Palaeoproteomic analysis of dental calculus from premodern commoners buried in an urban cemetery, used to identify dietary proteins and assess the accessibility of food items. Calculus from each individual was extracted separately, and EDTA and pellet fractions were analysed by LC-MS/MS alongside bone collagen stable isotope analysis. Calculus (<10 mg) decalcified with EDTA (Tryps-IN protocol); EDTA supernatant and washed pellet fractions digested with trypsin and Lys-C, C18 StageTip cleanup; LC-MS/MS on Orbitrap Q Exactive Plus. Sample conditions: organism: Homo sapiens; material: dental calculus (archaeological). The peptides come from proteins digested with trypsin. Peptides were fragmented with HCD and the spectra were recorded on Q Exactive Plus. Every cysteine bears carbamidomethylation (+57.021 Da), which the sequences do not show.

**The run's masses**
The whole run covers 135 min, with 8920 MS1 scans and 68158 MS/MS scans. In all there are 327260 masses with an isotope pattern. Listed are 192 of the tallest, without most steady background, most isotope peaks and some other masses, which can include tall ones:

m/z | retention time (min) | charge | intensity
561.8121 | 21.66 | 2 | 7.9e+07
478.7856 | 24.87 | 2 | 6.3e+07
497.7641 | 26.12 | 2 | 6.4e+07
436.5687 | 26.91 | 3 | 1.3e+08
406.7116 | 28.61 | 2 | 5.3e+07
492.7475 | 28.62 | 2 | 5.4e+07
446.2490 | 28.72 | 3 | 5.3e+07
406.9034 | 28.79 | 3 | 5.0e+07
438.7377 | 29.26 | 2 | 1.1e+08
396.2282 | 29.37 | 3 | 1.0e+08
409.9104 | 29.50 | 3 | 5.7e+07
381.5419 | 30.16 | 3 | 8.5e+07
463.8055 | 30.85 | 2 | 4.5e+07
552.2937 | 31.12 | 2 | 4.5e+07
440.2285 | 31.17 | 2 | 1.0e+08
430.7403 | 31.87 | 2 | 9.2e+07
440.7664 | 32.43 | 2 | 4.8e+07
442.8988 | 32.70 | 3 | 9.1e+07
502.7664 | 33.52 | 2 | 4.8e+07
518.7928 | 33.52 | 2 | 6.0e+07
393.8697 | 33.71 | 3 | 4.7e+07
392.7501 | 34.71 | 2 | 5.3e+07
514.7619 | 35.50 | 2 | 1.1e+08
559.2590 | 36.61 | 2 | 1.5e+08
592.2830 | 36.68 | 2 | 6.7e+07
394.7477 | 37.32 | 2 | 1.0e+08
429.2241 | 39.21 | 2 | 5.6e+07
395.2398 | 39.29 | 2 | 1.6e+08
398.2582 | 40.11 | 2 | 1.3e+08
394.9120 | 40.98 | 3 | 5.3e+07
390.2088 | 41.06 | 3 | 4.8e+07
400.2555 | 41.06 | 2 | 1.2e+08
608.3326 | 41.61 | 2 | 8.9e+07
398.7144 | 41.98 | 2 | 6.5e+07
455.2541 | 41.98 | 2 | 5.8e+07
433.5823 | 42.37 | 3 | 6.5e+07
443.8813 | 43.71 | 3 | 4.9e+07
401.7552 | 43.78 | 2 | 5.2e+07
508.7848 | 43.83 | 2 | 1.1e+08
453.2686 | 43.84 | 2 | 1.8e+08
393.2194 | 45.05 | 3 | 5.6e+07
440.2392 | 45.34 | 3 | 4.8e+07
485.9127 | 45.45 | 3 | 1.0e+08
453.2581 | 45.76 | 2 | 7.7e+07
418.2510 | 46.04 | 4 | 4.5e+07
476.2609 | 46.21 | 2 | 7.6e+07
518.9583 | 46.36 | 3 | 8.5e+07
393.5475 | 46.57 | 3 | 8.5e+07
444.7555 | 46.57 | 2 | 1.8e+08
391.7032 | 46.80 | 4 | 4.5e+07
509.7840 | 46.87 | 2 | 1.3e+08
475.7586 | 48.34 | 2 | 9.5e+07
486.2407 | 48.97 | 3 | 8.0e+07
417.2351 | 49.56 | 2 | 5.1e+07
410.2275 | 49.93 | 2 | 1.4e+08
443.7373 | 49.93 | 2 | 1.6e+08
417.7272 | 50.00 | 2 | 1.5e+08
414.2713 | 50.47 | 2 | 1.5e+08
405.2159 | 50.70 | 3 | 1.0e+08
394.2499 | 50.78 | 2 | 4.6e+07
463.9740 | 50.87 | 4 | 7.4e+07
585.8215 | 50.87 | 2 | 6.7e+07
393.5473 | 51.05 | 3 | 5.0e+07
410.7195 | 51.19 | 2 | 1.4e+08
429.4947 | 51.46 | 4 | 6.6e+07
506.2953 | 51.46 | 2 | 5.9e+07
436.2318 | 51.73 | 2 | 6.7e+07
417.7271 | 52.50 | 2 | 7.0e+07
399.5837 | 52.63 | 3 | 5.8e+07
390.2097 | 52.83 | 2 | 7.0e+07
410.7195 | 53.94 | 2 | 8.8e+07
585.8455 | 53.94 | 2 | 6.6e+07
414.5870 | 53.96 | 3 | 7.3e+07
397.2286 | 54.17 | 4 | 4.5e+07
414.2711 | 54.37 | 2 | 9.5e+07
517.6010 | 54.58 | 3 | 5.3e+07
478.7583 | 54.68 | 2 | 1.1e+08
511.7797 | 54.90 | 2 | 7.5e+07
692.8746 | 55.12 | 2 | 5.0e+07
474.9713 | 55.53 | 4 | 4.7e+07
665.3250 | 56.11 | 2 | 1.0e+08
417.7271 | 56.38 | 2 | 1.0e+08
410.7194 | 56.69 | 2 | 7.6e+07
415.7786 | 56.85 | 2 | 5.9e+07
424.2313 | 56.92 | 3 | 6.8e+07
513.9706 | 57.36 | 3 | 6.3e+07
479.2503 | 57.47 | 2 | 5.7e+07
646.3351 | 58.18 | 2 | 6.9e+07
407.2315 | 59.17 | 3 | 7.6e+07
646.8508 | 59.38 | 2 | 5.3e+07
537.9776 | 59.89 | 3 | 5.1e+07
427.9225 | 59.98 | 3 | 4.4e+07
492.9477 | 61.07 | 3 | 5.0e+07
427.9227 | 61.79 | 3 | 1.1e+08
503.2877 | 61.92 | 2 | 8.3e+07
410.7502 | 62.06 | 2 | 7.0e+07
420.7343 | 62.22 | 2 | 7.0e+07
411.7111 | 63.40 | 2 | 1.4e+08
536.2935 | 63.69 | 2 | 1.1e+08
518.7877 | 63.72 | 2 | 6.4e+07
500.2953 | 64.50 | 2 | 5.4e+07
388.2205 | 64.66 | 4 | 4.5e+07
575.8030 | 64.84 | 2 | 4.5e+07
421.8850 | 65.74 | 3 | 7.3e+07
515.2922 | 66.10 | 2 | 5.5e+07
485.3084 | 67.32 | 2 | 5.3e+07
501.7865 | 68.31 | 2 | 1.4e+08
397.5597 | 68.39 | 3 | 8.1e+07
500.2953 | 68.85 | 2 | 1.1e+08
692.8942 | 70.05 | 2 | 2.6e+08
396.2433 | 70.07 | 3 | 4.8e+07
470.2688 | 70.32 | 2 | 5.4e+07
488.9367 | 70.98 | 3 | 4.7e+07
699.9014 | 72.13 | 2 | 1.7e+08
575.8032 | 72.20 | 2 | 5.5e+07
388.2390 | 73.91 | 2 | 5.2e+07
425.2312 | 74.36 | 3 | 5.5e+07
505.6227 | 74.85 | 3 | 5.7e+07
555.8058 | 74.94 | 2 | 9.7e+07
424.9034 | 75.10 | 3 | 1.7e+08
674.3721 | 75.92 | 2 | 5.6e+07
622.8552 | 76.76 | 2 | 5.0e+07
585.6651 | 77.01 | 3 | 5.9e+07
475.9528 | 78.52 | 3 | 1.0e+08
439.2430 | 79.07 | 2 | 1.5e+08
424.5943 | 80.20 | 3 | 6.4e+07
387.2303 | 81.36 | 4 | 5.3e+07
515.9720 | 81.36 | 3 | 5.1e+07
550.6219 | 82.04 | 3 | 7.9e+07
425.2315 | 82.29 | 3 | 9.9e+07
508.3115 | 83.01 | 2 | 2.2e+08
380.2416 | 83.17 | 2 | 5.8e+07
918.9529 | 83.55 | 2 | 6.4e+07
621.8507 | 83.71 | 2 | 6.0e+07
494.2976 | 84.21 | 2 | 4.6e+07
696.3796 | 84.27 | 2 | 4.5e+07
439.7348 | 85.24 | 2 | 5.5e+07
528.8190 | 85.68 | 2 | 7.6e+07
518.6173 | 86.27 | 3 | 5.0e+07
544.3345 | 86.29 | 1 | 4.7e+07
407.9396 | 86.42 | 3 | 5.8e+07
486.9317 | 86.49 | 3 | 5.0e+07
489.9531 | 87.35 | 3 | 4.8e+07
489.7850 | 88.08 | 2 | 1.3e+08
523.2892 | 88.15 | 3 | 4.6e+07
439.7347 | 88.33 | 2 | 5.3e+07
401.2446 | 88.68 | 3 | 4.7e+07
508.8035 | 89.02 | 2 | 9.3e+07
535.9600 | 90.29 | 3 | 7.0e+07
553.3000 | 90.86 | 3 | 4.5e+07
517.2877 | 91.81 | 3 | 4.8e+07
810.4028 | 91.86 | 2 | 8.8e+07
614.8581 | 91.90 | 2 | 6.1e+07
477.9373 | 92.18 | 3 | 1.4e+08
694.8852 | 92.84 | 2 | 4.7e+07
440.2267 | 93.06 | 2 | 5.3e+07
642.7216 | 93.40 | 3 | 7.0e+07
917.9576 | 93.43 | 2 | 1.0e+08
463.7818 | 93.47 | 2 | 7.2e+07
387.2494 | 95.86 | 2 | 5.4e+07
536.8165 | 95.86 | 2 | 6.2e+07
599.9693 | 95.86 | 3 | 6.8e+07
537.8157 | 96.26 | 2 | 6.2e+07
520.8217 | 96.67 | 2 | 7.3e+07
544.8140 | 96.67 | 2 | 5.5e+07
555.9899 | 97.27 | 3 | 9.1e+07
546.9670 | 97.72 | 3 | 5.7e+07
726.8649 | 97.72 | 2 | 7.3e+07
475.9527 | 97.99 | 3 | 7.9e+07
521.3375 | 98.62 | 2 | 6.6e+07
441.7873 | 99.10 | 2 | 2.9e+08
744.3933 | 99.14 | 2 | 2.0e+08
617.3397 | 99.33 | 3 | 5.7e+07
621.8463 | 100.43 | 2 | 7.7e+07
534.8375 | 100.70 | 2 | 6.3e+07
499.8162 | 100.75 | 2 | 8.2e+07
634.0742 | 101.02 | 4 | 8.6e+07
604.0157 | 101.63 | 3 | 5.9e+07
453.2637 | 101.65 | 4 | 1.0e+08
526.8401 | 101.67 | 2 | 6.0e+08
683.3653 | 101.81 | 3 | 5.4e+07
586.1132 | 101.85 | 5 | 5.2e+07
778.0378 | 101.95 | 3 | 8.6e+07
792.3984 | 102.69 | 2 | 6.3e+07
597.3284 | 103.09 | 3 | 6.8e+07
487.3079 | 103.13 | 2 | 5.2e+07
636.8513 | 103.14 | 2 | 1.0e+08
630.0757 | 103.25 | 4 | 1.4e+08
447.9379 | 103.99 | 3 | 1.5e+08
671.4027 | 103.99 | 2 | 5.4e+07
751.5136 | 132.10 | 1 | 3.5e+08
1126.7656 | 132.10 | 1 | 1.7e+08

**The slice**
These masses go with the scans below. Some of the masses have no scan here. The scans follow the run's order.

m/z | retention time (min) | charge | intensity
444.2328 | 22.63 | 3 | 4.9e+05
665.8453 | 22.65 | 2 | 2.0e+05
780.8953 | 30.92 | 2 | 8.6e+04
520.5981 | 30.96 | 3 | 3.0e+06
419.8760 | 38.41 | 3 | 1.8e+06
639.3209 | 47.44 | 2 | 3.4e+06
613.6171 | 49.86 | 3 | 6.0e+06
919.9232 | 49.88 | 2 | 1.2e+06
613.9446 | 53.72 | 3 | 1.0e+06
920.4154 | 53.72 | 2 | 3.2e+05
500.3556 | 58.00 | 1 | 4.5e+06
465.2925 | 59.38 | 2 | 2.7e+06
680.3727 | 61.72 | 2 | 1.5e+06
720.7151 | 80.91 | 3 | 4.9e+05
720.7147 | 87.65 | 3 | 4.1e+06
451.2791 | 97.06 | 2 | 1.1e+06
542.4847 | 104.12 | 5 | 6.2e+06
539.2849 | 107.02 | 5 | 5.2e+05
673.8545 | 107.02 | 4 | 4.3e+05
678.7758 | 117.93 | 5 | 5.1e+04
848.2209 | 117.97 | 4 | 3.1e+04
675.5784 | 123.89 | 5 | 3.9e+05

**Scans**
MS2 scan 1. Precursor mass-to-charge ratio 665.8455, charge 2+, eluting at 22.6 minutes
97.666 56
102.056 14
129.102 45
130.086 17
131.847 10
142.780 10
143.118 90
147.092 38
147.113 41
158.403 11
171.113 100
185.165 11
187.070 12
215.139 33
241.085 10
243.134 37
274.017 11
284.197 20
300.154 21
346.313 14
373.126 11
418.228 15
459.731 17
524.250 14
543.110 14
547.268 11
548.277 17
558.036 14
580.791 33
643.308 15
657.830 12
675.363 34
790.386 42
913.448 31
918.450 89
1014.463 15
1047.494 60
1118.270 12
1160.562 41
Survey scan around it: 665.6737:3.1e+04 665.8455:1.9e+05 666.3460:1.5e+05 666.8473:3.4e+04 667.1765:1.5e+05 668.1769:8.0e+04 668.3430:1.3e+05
Assignments: 147.11 y1 | 418.23 y4 | 547.27 y5 | 675.36 y6 | 790.39 y7 | 918.45 y9 | 459.73 y9 2+ | 1047.49 y10 | 524.25 y10 2+ | 1160.56 y11 | 580.79 y11 2+ | 171.11 b2 | 284.20 b3 | 913.45 b9 | 129.10 y1-H2O | 130.09 y1-NH3 | 143.12 a2 | 187.07 int. EG | 215.14 int. LE-CO | 243.13 int. LE | 300.15 int. LEG | 102.06 imm(E)
Matches:
- AVLEGAN(+0.98)KEAAEK - 0.99

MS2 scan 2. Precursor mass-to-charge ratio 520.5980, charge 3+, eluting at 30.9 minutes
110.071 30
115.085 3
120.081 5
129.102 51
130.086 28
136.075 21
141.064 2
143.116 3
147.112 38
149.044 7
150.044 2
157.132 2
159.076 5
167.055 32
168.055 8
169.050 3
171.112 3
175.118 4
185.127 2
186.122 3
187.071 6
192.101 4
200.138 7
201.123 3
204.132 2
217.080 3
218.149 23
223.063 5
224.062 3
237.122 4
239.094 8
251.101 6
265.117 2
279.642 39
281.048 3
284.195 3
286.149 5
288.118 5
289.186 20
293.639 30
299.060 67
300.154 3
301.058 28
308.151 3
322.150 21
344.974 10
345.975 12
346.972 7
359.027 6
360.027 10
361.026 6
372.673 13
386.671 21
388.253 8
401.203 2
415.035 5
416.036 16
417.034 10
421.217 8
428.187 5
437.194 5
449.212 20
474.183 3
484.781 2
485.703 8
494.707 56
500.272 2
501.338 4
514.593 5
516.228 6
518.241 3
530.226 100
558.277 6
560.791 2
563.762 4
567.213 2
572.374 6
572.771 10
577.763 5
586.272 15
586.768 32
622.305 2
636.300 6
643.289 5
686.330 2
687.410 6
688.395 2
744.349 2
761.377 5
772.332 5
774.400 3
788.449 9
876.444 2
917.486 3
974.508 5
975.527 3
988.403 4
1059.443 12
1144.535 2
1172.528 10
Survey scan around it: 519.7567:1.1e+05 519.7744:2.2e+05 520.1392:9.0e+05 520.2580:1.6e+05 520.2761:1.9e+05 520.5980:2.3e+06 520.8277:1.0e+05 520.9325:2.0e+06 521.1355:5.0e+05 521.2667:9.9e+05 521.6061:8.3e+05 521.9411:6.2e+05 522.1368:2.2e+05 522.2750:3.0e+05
Assignments: 147.11 y1 | 218.15 y2 | 289.19 y3 | 388.25 y4 | 501.34 y5 | 572.37 y6 | 788.45 y8 | 917.49 y9 | 974.51 y10 | 286.15 b2 | 449.21 b3 | 586.27 b4 | 293.64 b4 2+ | 643.29 b5 | 322.15 b5 2+ | 772.33 b6 | 386.67 b6 2+ | 437.19 b7 2+ | 988.40 b8 | 494.71 b8 2+ | 1059.44 b9 | 530.23 b9 2+ | 1172.53 b10 | 586.77 b10 2+ | 636.30 b11 2+ | 129.10 y1-H2O | 130.09 y1-NH3 | 200.14 y2-H2O | 201.12 y2-NH3 | 428.19 b7-H2O 2+ | 485.70 b8-H2O 2+ | 577.76 b10-H2O 2+ | 421.22 a3 | 558.28 a4 | 1144.54 a10 | 514.59 p-H2O 3+ | 143.12 int. VA-CO | 157.13 int. AL-CO | 159.08 int. GE-CO | 171.11 int. VA | 185.13 int. AL | 187.07 int. GE | 217.08 int. TD | 284.20 int. ALV | 288.12 int. GET | 300.15 int. DAL | 401.20 int. TDAL | 110.07 imm(H) | 136.08 imm(Y)
Matches:
- REYHGETDALVAAK - 0.99

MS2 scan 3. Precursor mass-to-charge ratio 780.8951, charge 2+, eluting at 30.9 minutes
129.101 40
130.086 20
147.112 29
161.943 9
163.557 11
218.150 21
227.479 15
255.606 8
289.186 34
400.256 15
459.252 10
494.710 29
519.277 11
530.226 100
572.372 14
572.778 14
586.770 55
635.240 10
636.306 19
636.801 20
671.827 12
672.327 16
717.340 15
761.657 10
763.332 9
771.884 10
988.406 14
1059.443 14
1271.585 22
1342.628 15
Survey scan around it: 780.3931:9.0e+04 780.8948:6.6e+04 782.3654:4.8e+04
Assignments: 147.11 y1 | 218.15 y2 | 289.19 y3 | 572.37 y6 | 459.25 y9 2+ | 988.41 b8 | 494.71 b8 2+ | 1059.44 b9 | 530.23 b9 2+ | 586.77 b10 2+ | 1271.59 b11 | 636.31 b11 2+ | 1342.63 b12 | 671.83 b12 2+ | 129.10 y1-H2O | 130.09 y1-NH3 | 771.88 p-NH3 2+ | 672.33 b12 2+ M+1
Matches:
- REYHGETDALVAAK isolated at M+1 - 0.99

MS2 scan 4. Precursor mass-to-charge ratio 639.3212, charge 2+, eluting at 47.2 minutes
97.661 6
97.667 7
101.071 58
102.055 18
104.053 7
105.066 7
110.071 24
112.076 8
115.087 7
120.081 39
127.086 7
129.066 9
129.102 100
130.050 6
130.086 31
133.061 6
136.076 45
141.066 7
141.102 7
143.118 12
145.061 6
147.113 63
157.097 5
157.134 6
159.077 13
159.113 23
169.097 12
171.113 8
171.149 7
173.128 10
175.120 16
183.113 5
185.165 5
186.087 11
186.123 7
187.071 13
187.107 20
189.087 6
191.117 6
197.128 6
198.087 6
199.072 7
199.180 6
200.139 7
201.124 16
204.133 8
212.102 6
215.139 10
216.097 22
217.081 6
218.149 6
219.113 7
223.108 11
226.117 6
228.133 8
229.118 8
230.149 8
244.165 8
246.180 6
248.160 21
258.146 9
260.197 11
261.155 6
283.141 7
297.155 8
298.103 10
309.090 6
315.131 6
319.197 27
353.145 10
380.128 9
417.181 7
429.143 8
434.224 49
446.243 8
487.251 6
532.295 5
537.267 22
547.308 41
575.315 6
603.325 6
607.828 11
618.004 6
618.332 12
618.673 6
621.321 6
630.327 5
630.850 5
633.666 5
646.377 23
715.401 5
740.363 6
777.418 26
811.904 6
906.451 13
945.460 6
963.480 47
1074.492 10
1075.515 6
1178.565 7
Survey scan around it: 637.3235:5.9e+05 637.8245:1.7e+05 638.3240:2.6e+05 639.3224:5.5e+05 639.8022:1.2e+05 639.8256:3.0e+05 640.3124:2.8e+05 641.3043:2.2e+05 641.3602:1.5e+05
Assignments: 147.11 y1 | 248.16 y2 | 319.20 y3 | 434.22 y4 | 547.31 y5 | 646.38 y6 | 777.42 y7 | 906.45 y8 | 963.48 y9 | 1178.57 y11 | 187.11 b2 | 129.10 y1-H2O | 130.09 y1-NH3 | 230.15 y2-H2O | 537.27 y10-H2O 2+ | 169.10 b2-H2O | 297.16 b3-H2O | 159.11 a2 | 315.13 int. QGE | 417.18 int. GEMV | 101.07 imm(Q) | 102.06 imm(E) | 104.05 imm(M)
Matches:
- VSQGEMVLN(+0.98)ATK - 0.99

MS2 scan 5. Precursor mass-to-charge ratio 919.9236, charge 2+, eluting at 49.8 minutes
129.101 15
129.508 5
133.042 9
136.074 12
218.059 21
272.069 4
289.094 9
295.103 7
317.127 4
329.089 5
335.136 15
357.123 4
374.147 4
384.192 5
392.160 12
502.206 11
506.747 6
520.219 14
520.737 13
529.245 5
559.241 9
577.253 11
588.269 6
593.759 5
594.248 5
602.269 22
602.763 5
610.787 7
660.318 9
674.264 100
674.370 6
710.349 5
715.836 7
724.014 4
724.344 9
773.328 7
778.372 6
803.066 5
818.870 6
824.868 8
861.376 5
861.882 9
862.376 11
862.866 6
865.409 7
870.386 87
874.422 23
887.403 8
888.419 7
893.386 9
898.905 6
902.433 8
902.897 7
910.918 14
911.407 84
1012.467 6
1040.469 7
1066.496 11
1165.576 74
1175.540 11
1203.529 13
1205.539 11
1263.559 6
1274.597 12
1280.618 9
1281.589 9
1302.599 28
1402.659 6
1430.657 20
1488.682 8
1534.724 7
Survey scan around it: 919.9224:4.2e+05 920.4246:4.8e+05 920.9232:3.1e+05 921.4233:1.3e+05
Assignments: 335.14 y3 | 392.16 y4 | 520.22 y5 | 1066.50 y9 | 1165.58 y10 | 1280.62 y11 | 289.09 b2 | 559.24 b4 | 674.26 b5 | 773.33 b6 | 529.25 b8 2+ | 610.79 b9 2+ | 660.32 b10 2+ | 724.34 b11 2+ | 861.38 b14 2+ | 317.13 y3-H2O | 374.15 y4-H2O | 602.27 y6-NH3 | 893.39 y8-NH3 | 1263.56 y11-NH3 | 710.35 y12-NH3 2+ | 272.07 b2-NH3 | 1040.47 b8-NH3 | 520.74 b8-NH3 2+ | 1203.53 b9-NH3 | 1302.60 b10-NH3 | 1430.66 b11-NH3 | 715.84 b11-NH3 2+ | 133.04 a1 | 910.92 p-H2O 2+ | 911.41 p-NH3 2+ | 218.06 int. GC | 136.07 imm(Y) | 861.88 b14 2+ M+1
Matches:
- CQNRDVRQYVQGCGV - 0.99

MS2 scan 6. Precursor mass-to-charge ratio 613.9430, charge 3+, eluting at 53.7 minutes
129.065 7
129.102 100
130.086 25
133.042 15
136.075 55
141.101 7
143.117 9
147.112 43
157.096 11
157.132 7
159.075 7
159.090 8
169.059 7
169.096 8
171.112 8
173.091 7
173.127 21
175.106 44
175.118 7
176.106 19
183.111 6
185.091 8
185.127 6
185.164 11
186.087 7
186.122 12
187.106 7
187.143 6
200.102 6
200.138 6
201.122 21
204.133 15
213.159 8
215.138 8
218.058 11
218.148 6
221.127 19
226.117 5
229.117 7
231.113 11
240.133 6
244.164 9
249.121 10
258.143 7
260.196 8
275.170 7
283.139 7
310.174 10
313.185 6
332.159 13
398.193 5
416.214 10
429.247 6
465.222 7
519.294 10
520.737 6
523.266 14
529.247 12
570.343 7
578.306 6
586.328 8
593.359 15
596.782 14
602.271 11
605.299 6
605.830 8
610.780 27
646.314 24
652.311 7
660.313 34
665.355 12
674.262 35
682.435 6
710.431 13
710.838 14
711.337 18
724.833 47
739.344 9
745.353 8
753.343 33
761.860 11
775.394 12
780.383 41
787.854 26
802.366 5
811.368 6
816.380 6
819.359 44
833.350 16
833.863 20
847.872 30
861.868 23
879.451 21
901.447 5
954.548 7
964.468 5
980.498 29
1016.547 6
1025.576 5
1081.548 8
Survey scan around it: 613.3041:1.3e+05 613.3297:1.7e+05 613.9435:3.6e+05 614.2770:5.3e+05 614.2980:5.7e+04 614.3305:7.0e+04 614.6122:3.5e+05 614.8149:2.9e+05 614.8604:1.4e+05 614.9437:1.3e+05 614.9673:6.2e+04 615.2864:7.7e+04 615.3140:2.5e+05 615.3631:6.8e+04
Compared with scan 5, the neutral mass is about 0.97 Da heavier. Recurring here: that scan's b5, b8 2+, b9 2+ and b10 2+. Shifted by that mass, divided by the ion's charge: scan 5's b11 2+ to 724.83, b14 2+ to 861.87.
Assignments: 175.11 y2 | 674.26 b5 | 465.22 b7 2+ | 529.25 b8 2+ | 610.78 b9 2+ | 660.31 b10 2+ | 724.83 b11 2+ | 753.34 b12 2+ | 833.35 b13 2+ | 861.87 b14 2+ | 157.10 y2-H2O | 520.74 b8-NH3 2+ | 602.27 b9-NH3 2+ | 133.04 a1 | 136.08 imm(Y)
Matches:
- CQNRDVRQYVQ(+0.98)GCGV - 0.99

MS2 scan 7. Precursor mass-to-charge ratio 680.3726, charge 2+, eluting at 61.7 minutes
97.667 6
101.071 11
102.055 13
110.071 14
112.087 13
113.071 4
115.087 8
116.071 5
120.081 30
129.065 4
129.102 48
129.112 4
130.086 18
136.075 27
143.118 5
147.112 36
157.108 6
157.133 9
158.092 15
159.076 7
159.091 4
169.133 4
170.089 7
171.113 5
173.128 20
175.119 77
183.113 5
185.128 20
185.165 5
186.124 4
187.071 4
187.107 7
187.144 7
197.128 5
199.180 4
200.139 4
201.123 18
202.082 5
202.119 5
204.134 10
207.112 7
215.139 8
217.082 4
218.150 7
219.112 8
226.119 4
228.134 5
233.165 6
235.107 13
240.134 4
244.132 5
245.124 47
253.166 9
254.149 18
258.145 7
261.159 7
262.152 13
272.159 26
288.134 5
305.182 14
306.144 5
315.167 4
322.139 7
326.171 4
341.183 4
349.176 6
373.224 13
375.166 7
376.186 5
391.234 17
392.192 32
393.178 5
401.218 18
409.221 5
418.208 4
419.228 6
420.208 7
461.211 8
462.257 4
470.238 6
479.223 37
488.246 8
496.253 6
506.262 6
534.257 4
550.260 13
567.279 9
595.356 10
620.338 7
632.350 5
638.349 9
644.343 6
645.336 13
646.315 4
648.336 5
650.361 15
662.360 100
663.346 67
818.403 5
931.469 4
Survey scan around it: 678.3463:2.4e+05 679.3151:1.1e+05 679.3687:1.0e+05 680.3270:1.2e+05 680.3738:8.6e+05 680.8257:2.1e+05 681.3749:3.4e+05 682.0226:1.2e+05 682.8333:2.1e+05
Assignments: -
Matches: unassigned

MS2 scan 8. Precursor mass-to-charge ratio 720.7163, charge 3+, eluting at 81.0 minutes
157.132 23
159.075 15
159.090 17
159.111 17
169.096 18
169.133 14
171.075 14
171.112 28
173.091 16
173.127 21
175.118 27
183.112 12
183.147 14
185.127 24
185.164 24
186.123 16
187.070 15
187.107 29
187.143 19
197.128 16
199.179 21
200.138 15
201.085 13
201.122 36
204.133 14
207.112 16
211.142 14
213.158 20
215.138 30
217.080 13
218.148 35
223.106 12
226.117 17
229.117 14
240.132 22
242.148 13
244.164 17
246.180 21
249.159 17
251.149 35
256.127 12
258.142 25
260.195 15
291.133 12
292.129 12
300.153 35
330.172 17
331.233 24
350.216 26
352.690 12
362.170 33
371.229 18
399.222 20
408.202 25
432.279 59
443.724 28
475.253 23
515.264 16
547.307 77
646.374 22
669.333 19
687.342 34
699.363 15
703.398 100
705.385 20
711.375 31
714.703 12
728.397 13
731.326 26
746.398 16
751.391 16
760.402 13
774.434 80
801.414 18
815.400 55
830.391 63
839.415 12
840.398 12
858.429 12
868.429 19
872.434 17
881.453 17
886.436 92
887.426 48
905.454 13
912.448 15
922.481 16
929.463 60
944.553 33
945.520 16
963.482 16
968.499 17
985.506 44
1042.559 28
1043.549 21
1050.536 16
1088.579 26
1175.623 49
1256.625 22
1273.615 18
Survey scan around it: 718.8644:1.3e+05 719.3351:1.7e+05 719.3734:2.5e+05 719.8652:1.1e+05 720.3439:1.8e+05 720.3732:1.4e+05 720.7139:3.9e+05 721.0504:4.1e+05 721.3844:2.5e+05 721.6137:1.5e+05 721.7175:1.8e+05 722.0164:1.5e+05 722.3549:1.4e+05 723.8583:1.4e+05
Assignments: 218.15 y2 | 331.23 y3 | 432.28 y4 | 547.31 y5 | 646.37 y6 | 703.40 y7 | 774.43 y8 | 1088.58 y12 | 1175.62 y13 | 251.15 b2 | 350.22 b3 | 687.34 b6 | 815.40 b7 | 408.20 b7 2+ | 886.44 b8 | 443.72 b8 2+ | 985.51 b9 | 1273.62 b13 | 200.14 y2-H2O | 201.12 y2-NH3 | 728.40 y16-H2O 2+ | 669.33 b6-H2O | 868.43 b8-H2O | 963.48 b20-NH3 2+ | 714.70 p-H2O 3+ | 157.13 int. LA-CO | 159.11 int. VS-CO | 169.10 int. VS-H2O | 171.11 int. AV | 185.13 int. LA | 187.11 int. VS | 187.14 int. TL-CO | 197.13 int. TL-H2O | 215.14 int. TL | 217.08 int. DT | 240.13 int. AVS-H2O | 242.15 int. GLA | 258.14 int. AVS | 292.13 int. YQ
Matches:
- LHVSSYQAVSGSGLAGVDTLAK - 0.99

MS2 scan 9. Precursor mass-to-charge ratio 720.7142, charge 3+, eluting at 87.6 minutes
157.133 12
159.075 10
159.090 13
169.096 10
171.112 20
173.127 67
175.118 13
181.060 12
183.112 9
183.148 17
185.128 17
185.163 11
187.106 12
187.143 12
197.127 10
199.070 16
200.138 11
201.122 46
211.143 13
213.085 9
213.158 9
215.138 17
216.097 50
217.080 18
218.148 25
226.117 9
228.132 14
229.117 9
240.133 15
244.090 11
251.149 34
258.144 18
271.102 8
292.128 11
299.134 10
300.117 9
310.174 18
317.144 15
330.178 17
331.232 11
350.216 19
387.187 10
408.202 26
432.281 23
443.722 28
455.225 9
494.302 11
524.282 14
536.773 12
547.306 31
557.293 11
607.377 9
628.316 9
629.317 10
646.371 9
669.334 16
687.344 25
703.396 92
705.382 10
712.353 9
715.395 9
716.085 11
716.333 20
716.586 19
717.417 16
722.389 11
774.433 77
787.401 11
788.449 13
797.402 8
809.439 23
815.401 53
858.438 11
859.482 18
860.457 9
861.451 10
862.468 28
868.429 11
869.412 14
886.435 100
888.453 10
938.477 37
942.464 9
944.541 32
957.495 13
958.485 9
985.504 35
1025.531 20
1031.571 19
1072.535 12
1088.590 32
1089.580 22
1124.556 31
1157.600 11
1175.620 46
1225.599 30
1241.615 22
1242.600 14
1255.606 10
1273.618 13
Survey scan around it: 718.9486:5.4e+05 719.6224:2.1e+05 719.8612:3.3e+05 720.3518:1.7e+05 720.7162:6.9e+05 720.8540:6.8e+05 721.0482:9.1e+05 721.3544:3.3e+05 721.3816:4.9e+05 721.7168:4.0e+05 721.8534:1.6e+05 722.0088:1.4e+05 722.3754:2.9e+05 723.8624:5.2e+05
Same precursor as scan 8, but 7 min later. The peaks in common include scan 8's y3, y4, y5, y6, y7, y8, y12 and y13.
Assignments: 218.15 y2 | 331.23 y3 | 432.28 y4 | 547.31 y5 | 646.37 y6 | 703.40 y7 | 774.43 y8 | 944.54 y10 | 1031.57 y11 | 1088.59 y12 | 1175.62 y13 | 251.15 b2 | 350.22 b3 | 524.28 b5 | 687.34 b6 | 815.40 b7 | 408.20 b7 2+ | 886.44 b8 | 443.72 b8 2+ | 985.50 b9 | 1072.54 b10 | 536.77 b10 2+ | 1273.62 b13 | 200.14 y2-H2O | 201.12 y2-NH3 | 1157.60 y13-H2O | 669.33 b6-H2O | 868.43 b8-H2O | 869.41 b8-NH3 | 1255.61 b13-H2O | 787.40 a7 | 858.44 a8 | 157.13 int. LA-CO | 169.10 int. VS-H2O | 171.11 int. AV | 185.13 int. LA | 187.11 int. VS | 187.14 int. TL-CO | 197.13 int. TL-H2O | 199.07 int. DT-H2O | 215.14 int. TL | 217.08 int. DT | 228.13 int. AGV | 240.13 int. AVS-H2O | 258.14 int. AVS | 292.13 int. YQ
Matches:
- LHVSSYQAVSGSGLAGVDTLAK - 0.99

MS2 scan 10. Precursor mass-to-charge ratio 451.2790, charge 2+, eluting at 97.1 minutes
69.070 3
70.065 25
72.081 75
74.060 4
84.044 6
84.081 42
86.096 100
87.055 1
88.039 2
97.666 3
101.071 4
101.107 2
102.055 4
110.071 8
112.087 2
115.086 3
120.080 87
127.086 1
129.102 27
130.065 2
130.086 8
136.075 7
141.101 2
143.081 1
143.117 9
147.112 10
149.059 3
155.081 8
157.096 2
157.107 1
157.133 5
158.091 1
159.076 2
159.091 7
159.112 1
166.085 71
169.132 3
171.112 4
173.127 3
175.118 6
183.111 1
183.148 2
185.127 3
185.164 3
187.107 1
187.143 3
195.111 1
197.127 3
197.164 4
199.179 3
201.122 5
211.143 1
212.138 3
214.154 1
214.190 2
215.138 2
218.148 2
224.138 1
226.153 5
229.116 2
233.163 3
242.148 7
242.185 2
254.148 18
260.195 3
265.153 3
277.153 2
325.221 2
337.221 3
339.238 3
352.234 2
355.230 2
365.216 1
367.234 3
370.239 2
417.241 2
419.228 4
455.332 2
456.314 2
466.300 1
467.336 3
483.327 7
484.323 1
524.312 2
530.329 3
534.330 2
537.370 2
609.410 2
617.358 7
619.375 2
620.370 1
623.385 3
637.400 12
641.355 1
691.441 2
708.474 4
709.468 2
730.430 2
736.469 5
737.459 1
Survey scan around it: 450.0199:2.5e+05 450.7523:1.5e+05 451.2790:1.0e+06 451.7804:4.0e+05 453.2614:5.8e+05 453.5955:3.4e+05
Assignments: 166.09 y1 | 265.15 y2 | 419.23 y4 | 242.19 b2 | 370.24 b3 | 483.33 b4 | 637.40 b6 | 736.47 b7 | 352.23 b3-H2O | 466.30 b4-NH3 | 233.16 b4-H2O 2+ | 620.37 b6-NH3 | 101.11 a1 | 214.19 a2 | 455.33 a4 | 609.41 a6 | 708.47 a7 | 127.09 int. PG-CO | 129.10 int. GV-CO | 155.08 int. PG | 157.10 int. GV | 183.15 int. LP-CO | 211.14 int. LP | 214.15 int. IQ-CO | 242.15 int. IQ | 254.15 int. PGV | 355.23 int. IQL | 367.23 int. LPGV | 70.07 imm(P) | 72.08 imm(V) | 84.04 imm(Q-NH3) | 84.08 imm(K-NH3) | 86.10 imm(L/I) | 101.07 imm(Q) | 120.08 imm(F)
Matches:
- KIQLPGVF - 0.90

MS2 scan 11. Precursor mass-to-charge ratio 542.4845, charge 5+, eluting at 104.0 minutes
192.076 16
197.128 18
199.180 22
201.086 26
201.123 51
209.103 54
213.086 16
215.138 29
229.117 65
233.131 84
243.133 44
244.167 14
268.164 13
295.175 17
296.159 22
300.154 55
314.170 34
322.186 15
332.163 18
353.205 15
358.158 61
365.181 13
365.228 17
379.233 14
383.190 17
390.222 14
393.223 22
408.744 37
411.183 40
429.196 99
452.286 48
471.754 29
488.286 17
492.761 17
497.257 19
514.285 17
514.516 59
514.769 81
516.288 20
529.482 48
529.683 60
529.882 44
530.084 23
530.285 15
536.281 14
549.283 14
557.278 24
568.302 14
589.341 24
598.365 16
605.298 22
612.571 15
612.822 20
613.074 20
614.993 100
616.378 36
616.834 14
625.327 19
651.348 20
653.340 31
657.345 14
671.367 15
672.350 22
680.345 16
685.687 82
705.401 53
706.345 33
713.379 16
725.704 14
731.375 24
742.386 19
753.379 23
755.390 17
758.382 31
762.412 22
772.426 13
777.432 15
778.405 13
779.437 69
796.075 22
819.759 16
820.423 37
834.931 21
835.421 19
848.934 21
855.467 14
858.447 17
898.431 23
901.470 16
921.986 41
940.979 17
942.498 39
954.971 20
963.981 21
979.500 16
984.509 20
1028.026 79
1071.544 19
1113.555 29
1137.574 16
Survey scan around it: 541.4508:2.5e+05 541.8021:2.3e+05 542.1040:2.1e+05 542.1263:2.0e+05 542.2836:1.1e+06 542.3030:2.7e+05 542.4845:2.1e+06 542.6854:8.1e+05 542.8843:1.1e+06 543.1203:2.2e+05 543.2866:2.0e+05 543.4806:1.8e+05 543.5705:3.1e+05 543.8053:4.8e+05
Assignments: 244.17 y4 2+ | 616.38 y5 | 779.44 y6 | 390.22 y6 2+ | 942.50 y7 | 471.75 y7 2+ | 1071.54 y8 | 536.28 y8 2+ | 657.35 y10 2+ | 762.41 y12 2+ | 921.99 y14 2+ | 614.99 y14 3+ | 979.50 y15 2+ | 1028.03 y16 2+ | 685.69 y16 3+ | 731.38 y17 3+ | 332.16 b3 | 516.29 b5 | 653.34 b6 | 598.37 y5-H2O | 197.13 b2-CH4SO | 268.16 b3-CH4SO | 452.29 b5-CH4SO | 589.34 b6-CH4SO | 233.13 a2 | 488.29 a5 | 529.48 p-CH4SO 5+ | 322.19 int. LAH | 393.22 int. ALAH | 742.39 int. PDYRPL | 529.68 p-CH4SO 5+ M+1 | 529.88 p-CH4SO 5+ M+2 | 530.08 p-CH4SO 5+ M+3
Matches:
- M(+15.99)IALAHPDYRPLLEEYYERALK isolated at M+1 - 0.99

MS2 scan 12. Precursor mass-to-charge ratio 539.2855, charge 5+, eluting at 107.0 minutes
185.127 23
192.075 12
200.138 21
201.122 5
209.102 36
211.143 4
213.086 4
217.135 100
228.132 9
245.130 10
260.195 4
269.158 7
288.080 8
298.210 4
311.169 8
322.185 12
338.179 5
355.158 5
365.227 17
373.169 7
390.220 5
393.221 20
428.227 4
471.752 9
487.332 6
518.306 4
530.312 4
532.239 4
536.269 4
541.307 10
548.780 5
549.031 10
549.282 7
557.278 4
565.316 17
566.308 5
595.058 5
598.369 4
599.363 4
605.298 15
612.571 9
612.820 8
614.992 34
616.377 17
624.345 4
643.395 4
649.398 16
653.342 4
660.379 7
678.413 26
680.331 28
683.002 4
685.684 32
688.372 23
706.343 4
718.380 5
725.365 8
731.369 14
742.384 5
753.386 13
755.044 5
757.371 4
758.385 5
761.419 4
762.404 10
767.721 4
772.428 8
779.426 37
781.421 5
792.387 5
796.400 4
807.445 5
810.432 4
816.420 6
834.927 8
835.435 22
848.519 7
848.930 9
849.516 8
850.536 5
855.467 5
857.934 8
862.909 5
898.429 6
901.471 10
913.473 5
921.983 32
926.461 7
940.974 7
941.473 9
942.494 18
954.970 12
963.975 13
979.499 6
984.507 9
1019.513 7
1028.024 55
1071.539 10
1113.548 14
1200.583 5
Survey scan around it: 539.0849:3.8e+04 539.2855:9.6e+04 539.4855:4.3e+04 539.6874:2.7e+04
Assignments: 260.20 y2 | 487.33 y4 | 616.38 y5 | 779.43 y6 | 390.22 y6 2+ | 942.49 y7 | 471.75 y7 2+ | 1071.54 y8 | 536.27 y8 2+ | 1200.58 y9 | 762.40 y12 2+ | 921.98 y14 2+ | 614.99 y14 3+ | 979.50 y15 2+ | 1028.02 y16 2+ | 685.68 y16 3+ | 731.37 y17 3+ | 755.04 y18 3+ | 816.42 y20 3+ | 245.13 b2 | 598.37 y5-H2O | 761.42 y6-H2O | 913.47 y14-NH3 2+ | 1019.51 y16-NH3 2+ | 217.14 a2 | 298.21 int. IAL | 322.19 int. LAH | 393.22 int. ALAH | 742.38 int. PDYRPL
Matches:
- MIALAHPDYRPLLEEYYERALK isolated at M+1 - 0.99

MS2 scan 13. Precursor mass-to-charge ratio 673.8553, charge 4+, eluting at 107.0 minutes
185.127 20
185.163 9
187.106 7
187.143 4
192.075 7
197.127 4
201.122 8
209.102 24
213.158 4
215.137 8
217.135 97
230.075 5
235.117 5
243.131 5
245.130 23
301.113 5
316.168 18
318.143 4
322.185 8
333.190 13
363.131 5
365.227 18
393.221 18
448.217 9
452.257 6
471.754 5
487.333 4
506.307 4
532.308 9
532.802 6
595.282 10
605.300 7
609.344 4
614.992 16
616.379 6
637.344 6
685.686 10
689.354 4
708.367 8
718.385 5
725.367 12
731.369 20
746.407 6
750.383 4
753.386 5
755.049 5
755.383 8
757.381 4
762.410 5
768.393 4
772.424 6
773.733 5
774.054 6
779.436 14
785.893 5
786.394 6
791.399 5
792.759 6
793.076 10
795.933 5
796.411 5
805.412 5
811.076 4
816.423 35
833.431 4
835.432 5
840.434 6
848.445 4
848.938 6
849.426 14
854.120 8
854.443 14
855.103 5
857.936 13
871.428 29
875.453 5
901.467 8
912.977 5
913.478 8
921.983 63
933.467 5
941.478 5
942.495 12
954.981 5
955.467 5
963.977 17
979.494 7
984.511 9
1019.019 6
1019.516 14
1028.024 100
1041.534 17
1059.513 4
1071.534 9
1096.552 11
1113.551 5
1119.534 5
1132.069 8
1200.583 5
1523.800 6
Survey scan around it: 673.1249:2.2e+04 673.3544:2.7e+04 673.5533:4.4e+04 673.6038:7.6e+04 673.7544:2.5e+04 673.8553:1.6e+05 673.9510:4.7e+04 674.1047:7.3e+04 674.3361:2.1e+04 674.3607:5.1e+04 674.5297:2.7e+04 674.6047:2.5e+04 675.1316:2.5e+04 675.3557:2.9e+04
Assignments: 487.33 y4 | 616.38 y5 | 779.44 y6 | 942.50 y7 | 471.75 y7 2+ | 1071.53 y8 | 1200.58 y9 | 1523.80 y12 | 762.41 y12 2+ | 921.98 y14 2+ | 614.99 y14 3+ | 979.49 y15 2+ | 1028.02 y16 2+ | 685.69 y16 3+ | 1096.55 y17 2+ | 731.37 y17 3+ | 1132.07 y18 2+ | 755.05 y18 3+ | 816.42 y20 3+ | 854.12 y21 3+ | 245.13 b2 | 316.17 b3 | 637.34 b6 | 849.43 b8 | 746.41 b13 2+ | 875.45 b15 2+ | 912.98 y14-H2O 2+ | 913.48 y14-NH3 2+ | 1019.02 y16-H2O 2+ | 1019.52 y16-NH3 2+ | 217.14 a2 | 185.13 int. IA | 209.10 int. AH | 215.14 int. LE-CO | 235.12 int. HP | 243.13 int. LE | 322.19 int. LAH | 393.22 int. ALAH | 755.38 y18 3+ M+1
Matches:
- MIALAHPDYRPLLEEYYERALK isolated at M+1 - 0.99

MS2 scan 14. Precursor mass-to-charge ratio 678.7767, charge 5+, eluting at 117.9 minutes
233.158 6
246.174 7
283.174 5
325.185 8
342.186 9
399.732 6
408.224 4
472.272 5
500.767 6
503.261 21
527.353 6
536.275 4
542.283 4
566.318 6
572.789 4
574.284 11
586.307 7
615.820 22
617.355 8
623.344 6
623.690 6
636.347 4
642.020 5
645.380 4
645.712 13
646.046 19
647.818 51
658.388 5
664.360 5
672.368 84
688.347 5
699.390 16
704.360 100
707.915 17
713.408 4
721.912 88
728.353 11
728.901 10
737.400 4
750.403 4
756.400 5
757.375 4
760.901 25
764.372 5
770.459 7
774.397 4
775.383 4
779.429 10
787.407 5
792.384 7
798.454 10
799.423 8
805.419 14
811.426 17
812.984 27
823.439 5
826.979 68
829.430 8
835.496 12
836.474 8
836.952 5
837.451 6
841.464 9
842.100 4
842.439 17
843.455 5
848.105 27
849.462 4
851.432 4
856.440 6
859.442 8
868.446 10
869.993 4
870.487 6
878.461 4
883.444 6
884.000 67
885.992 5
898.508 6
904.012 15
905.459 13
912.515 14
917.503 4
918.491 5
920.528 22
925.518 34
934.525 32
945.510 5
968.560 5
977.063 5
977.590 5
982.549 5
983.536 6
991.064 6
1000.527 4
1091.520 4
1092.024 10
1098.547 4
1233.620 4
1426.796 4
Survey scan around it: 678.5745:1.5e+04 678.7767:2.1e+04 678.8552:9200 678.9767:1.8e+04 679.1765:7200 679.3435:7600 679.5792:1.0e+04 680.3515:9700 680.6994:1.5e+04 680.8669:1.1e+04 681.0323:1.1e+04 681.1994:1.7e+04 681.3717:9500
Assignments: 503.26 y4 | 787.41 y7 | 1000.53 y9 | 500.77 y9 2+ | 574.28 y10 2+ | 647.82 y11 2+ | 704.36 y12 2+ | 760.90 y13 2+ | 811.43 y14 2+ | 868.45 y15 2+ | 342.19 b3 | 586.31 b5 | 699.39 b6 | 798.45 b7 | 399.73 b7 2+ | 721.91 b12 2+ | 826.98 b14 2+ | 884.00 b15 2+ | 934.53 b16 2+ | 991.06 b17 2+ | 542.28 y10-CH4SO 2+ | 615.82 y11-CH4SO 2+ | 728.90 y13-CH4SO 2+ | 779.43 y14-CH4SO 2+ | 859.44 y15-H2O 2+ | 925.52 b16-H2O 2+ | 982.55 b17-NH3 2+ | 770.46 a7 | 325.19 int. PLN
Matches:
- ANRPFLVFIREVPLNTIIFM(+15.99)GRVANPCVK isolated at M+2 - 0.99

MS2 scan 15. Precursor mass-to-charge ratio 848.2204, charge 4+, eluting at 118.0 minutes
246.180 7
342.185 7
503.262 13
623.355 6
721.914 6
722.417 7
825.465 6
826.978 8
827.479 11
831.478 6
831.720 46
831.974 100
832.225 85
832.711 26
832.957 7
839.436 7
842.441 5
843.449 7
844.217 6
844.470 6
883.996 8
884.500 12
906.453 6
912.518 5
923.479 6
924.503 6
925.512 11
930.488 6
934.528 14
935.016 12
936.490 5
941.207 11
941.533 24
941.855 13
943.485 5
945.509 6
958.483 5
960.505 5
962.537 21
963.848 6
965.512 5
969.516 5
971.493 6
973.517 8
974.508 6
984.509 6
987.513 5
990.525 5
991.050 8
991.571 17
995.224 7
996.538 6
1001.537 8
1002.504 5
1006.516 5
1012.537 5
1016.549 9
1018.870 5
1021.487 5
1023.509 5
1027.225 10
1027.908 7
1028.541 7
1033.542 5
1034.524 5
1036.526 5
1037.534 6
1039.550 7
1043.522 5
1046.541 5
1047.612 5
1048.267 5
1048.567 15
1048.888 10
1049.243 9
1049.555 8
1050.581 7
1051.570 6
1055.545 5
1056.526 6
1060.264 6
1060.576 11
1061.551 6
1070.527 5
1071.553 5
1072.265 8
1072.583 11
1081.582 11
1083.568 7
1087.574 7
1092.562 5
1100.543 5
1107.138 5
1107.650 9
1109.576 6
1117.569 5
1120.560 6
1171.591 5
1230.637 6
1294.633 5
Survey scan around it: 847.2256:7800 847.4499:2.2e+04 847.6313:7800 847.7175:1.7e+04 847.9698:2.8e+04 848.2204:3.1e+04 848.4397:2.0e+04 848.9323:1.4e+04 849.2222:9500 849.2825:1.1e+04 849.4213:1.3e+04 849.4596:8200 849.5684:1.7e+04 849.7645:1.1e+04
Assignments: 246.18 y2 | 503.26 y4 | 1294.63 y11 | 973.52 y17 2+ | 1087.57 y19 2+ | 342.19 b3 | 721.91 b12 2+ | 826.98 b14 2+ | 884.00 b15 2+ | 934.53 b16 2+ | 623.36 b16 3+ | 1047.61 b18 2+ | 962.54 b25 3+ | 1083.57 y10-CH4SO | 1230.64 y11-CH4SO | 925.51 b16-H2O 2+ | 831.72 p-CH4SO 4+ | 843.45 p-NH3 4+ | 722.42 b12 2+ M+1 | 827.48 b14 2+ M+1 | 831.97 p-CH4SO 4+ M+1 | 832.23 p-CH4SO 4+ M+2 | 884.50 b15 2+ M+1
Matches:
- ANRPFLVFIREVPLNTIIFM(+15.99)GRVANPCVK isolated at M+2 - 0.85
- something else - 0.15

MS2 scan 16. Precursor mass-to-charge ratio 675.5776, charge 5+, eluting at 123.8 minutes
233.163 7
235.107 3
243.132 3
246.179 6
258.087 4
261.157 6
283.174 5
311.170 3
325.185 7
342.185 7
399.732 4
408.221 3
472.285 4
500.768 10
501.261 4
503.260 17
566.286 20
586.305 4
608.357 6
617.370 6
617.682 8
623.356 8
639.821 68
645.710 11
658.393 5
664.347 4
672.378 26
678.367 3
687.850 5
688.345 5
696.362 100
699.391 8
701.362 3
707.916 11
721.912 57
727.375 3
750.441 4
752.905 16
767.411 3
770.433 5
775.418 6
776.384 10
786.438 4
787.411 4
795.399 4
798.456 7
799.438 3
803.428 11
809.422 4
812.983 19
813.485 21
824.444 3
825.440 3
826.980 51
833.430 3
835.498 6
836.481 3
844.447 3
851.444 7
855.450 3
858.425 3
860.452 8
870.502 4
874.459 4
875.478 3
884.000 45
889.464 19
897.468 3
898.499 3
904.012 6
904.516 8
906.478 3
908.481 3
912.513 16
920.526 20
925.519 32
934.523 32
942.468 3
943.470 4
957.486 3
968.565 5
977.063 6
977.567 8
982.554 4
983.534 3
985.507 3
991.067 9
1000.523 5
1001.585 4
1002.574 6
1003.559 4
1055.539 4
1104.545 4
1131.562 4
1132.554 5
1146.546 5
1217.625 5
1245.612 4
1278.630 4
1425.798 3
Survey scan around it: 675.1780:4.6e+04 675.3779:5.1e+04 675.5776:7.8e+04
Assignments: 246.18 y2 | 503.26 y4 | 688.35 y6 | 787.41 y7 | 1000.52 y9 | 500.77 y9 2+ | 1131.56 y10 | 566.29 y10 2+ | 1278.63 y11 | 639.82 y11 2+ | 696.36 y12 2+ | 752.91 y13 2+ | 803.43 y14 2+ | 860.45 y15 2+ | 342.19 b3 | 586.31 b5 | 699.39 b6 | 798.46 b7 | 399.73 b7 2+ | 672.38 b11 2+ | 721.91 b12 2+ | 770.43 b13 2+ | 826.98 b14 2+ | 884.00 b15 2+ | 934.52 b16 2+ | 623.36 b16 3+ | 991.07 b17 2+ | 687.85 y12-NH3 2+ | 851.44 y15-H2O 2+ | 908.48 y16-NH3 2+ | 1425.80 b12-NH3 | 875.48 b15-NH3 2+ | 925.52 b16-H2O 2+ | 982.55 b17-NH3 2+ | 233.16 int. FL-CO | 258.09 int. PC | 261.16 int. FL | 325.19 int. PLN
Matches:
- ANRPFLVFIREVPLNTIIFMGRVANPCVK isolated at M+2 - 0.99

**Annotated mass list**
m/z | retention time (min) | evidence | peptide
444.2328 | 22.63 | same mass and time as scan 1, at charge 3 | AVLEGAN(+0.98)KEAAEK
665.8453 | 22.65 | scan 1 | AVLEGAN(+0.98)KEAAEK
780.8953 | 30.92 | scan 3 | REYHGETDALVAAK isolated at M+1
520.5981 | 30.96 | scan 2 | REYHGETDALVAAK
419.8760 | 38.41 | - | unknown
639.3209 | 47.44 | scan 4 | VSQGEMVLN(+0.98)ATK
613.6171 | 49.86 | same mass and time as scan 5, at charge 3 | CQNRDVRQYVQGCGV
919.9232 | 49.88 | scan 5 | CQNRDVRQYVQGCGV
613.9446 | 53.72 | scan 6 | CQNRDVRQYVQ(+0.98)GCGV
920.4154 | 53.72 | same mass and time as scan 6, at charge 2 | CQNRDVRQYVQ(+0.98)GCGV
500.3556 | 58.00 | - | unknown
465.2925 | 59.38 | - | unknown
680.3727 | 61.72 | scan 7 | unknown
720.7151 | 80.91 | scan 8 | LHVSSYQAVSGSGLAGVDTLAK
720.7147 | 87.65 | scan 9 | LHVSSYQAVSGSGLAGVDTLAK
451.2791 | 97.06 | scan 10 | KIQLPGVF
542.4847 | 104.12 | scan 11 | M(+15.99)IALAHPDYRPLLEEYYERALK isolated at M+1
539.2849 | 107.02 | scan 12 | MIALAHPDYRPLLEEYYERALK isolated at M+1
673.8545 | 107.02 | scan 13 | MIALAHPDYRPLLEEYYERALK isolated at M+1
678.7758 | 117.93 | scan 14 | ANRPFLVFIREVPLNTIIFM(+15.99)GRVANPCVK isolated at M+2
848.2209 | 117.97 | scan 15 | ANRPFLVFIREVPLNTIIFM(+15.99)GRVANPCVK isolated at M+2
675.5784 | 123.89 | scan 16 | ANRPFLVFIREVPLNTIIFMGRVANPCVK isolated at M+2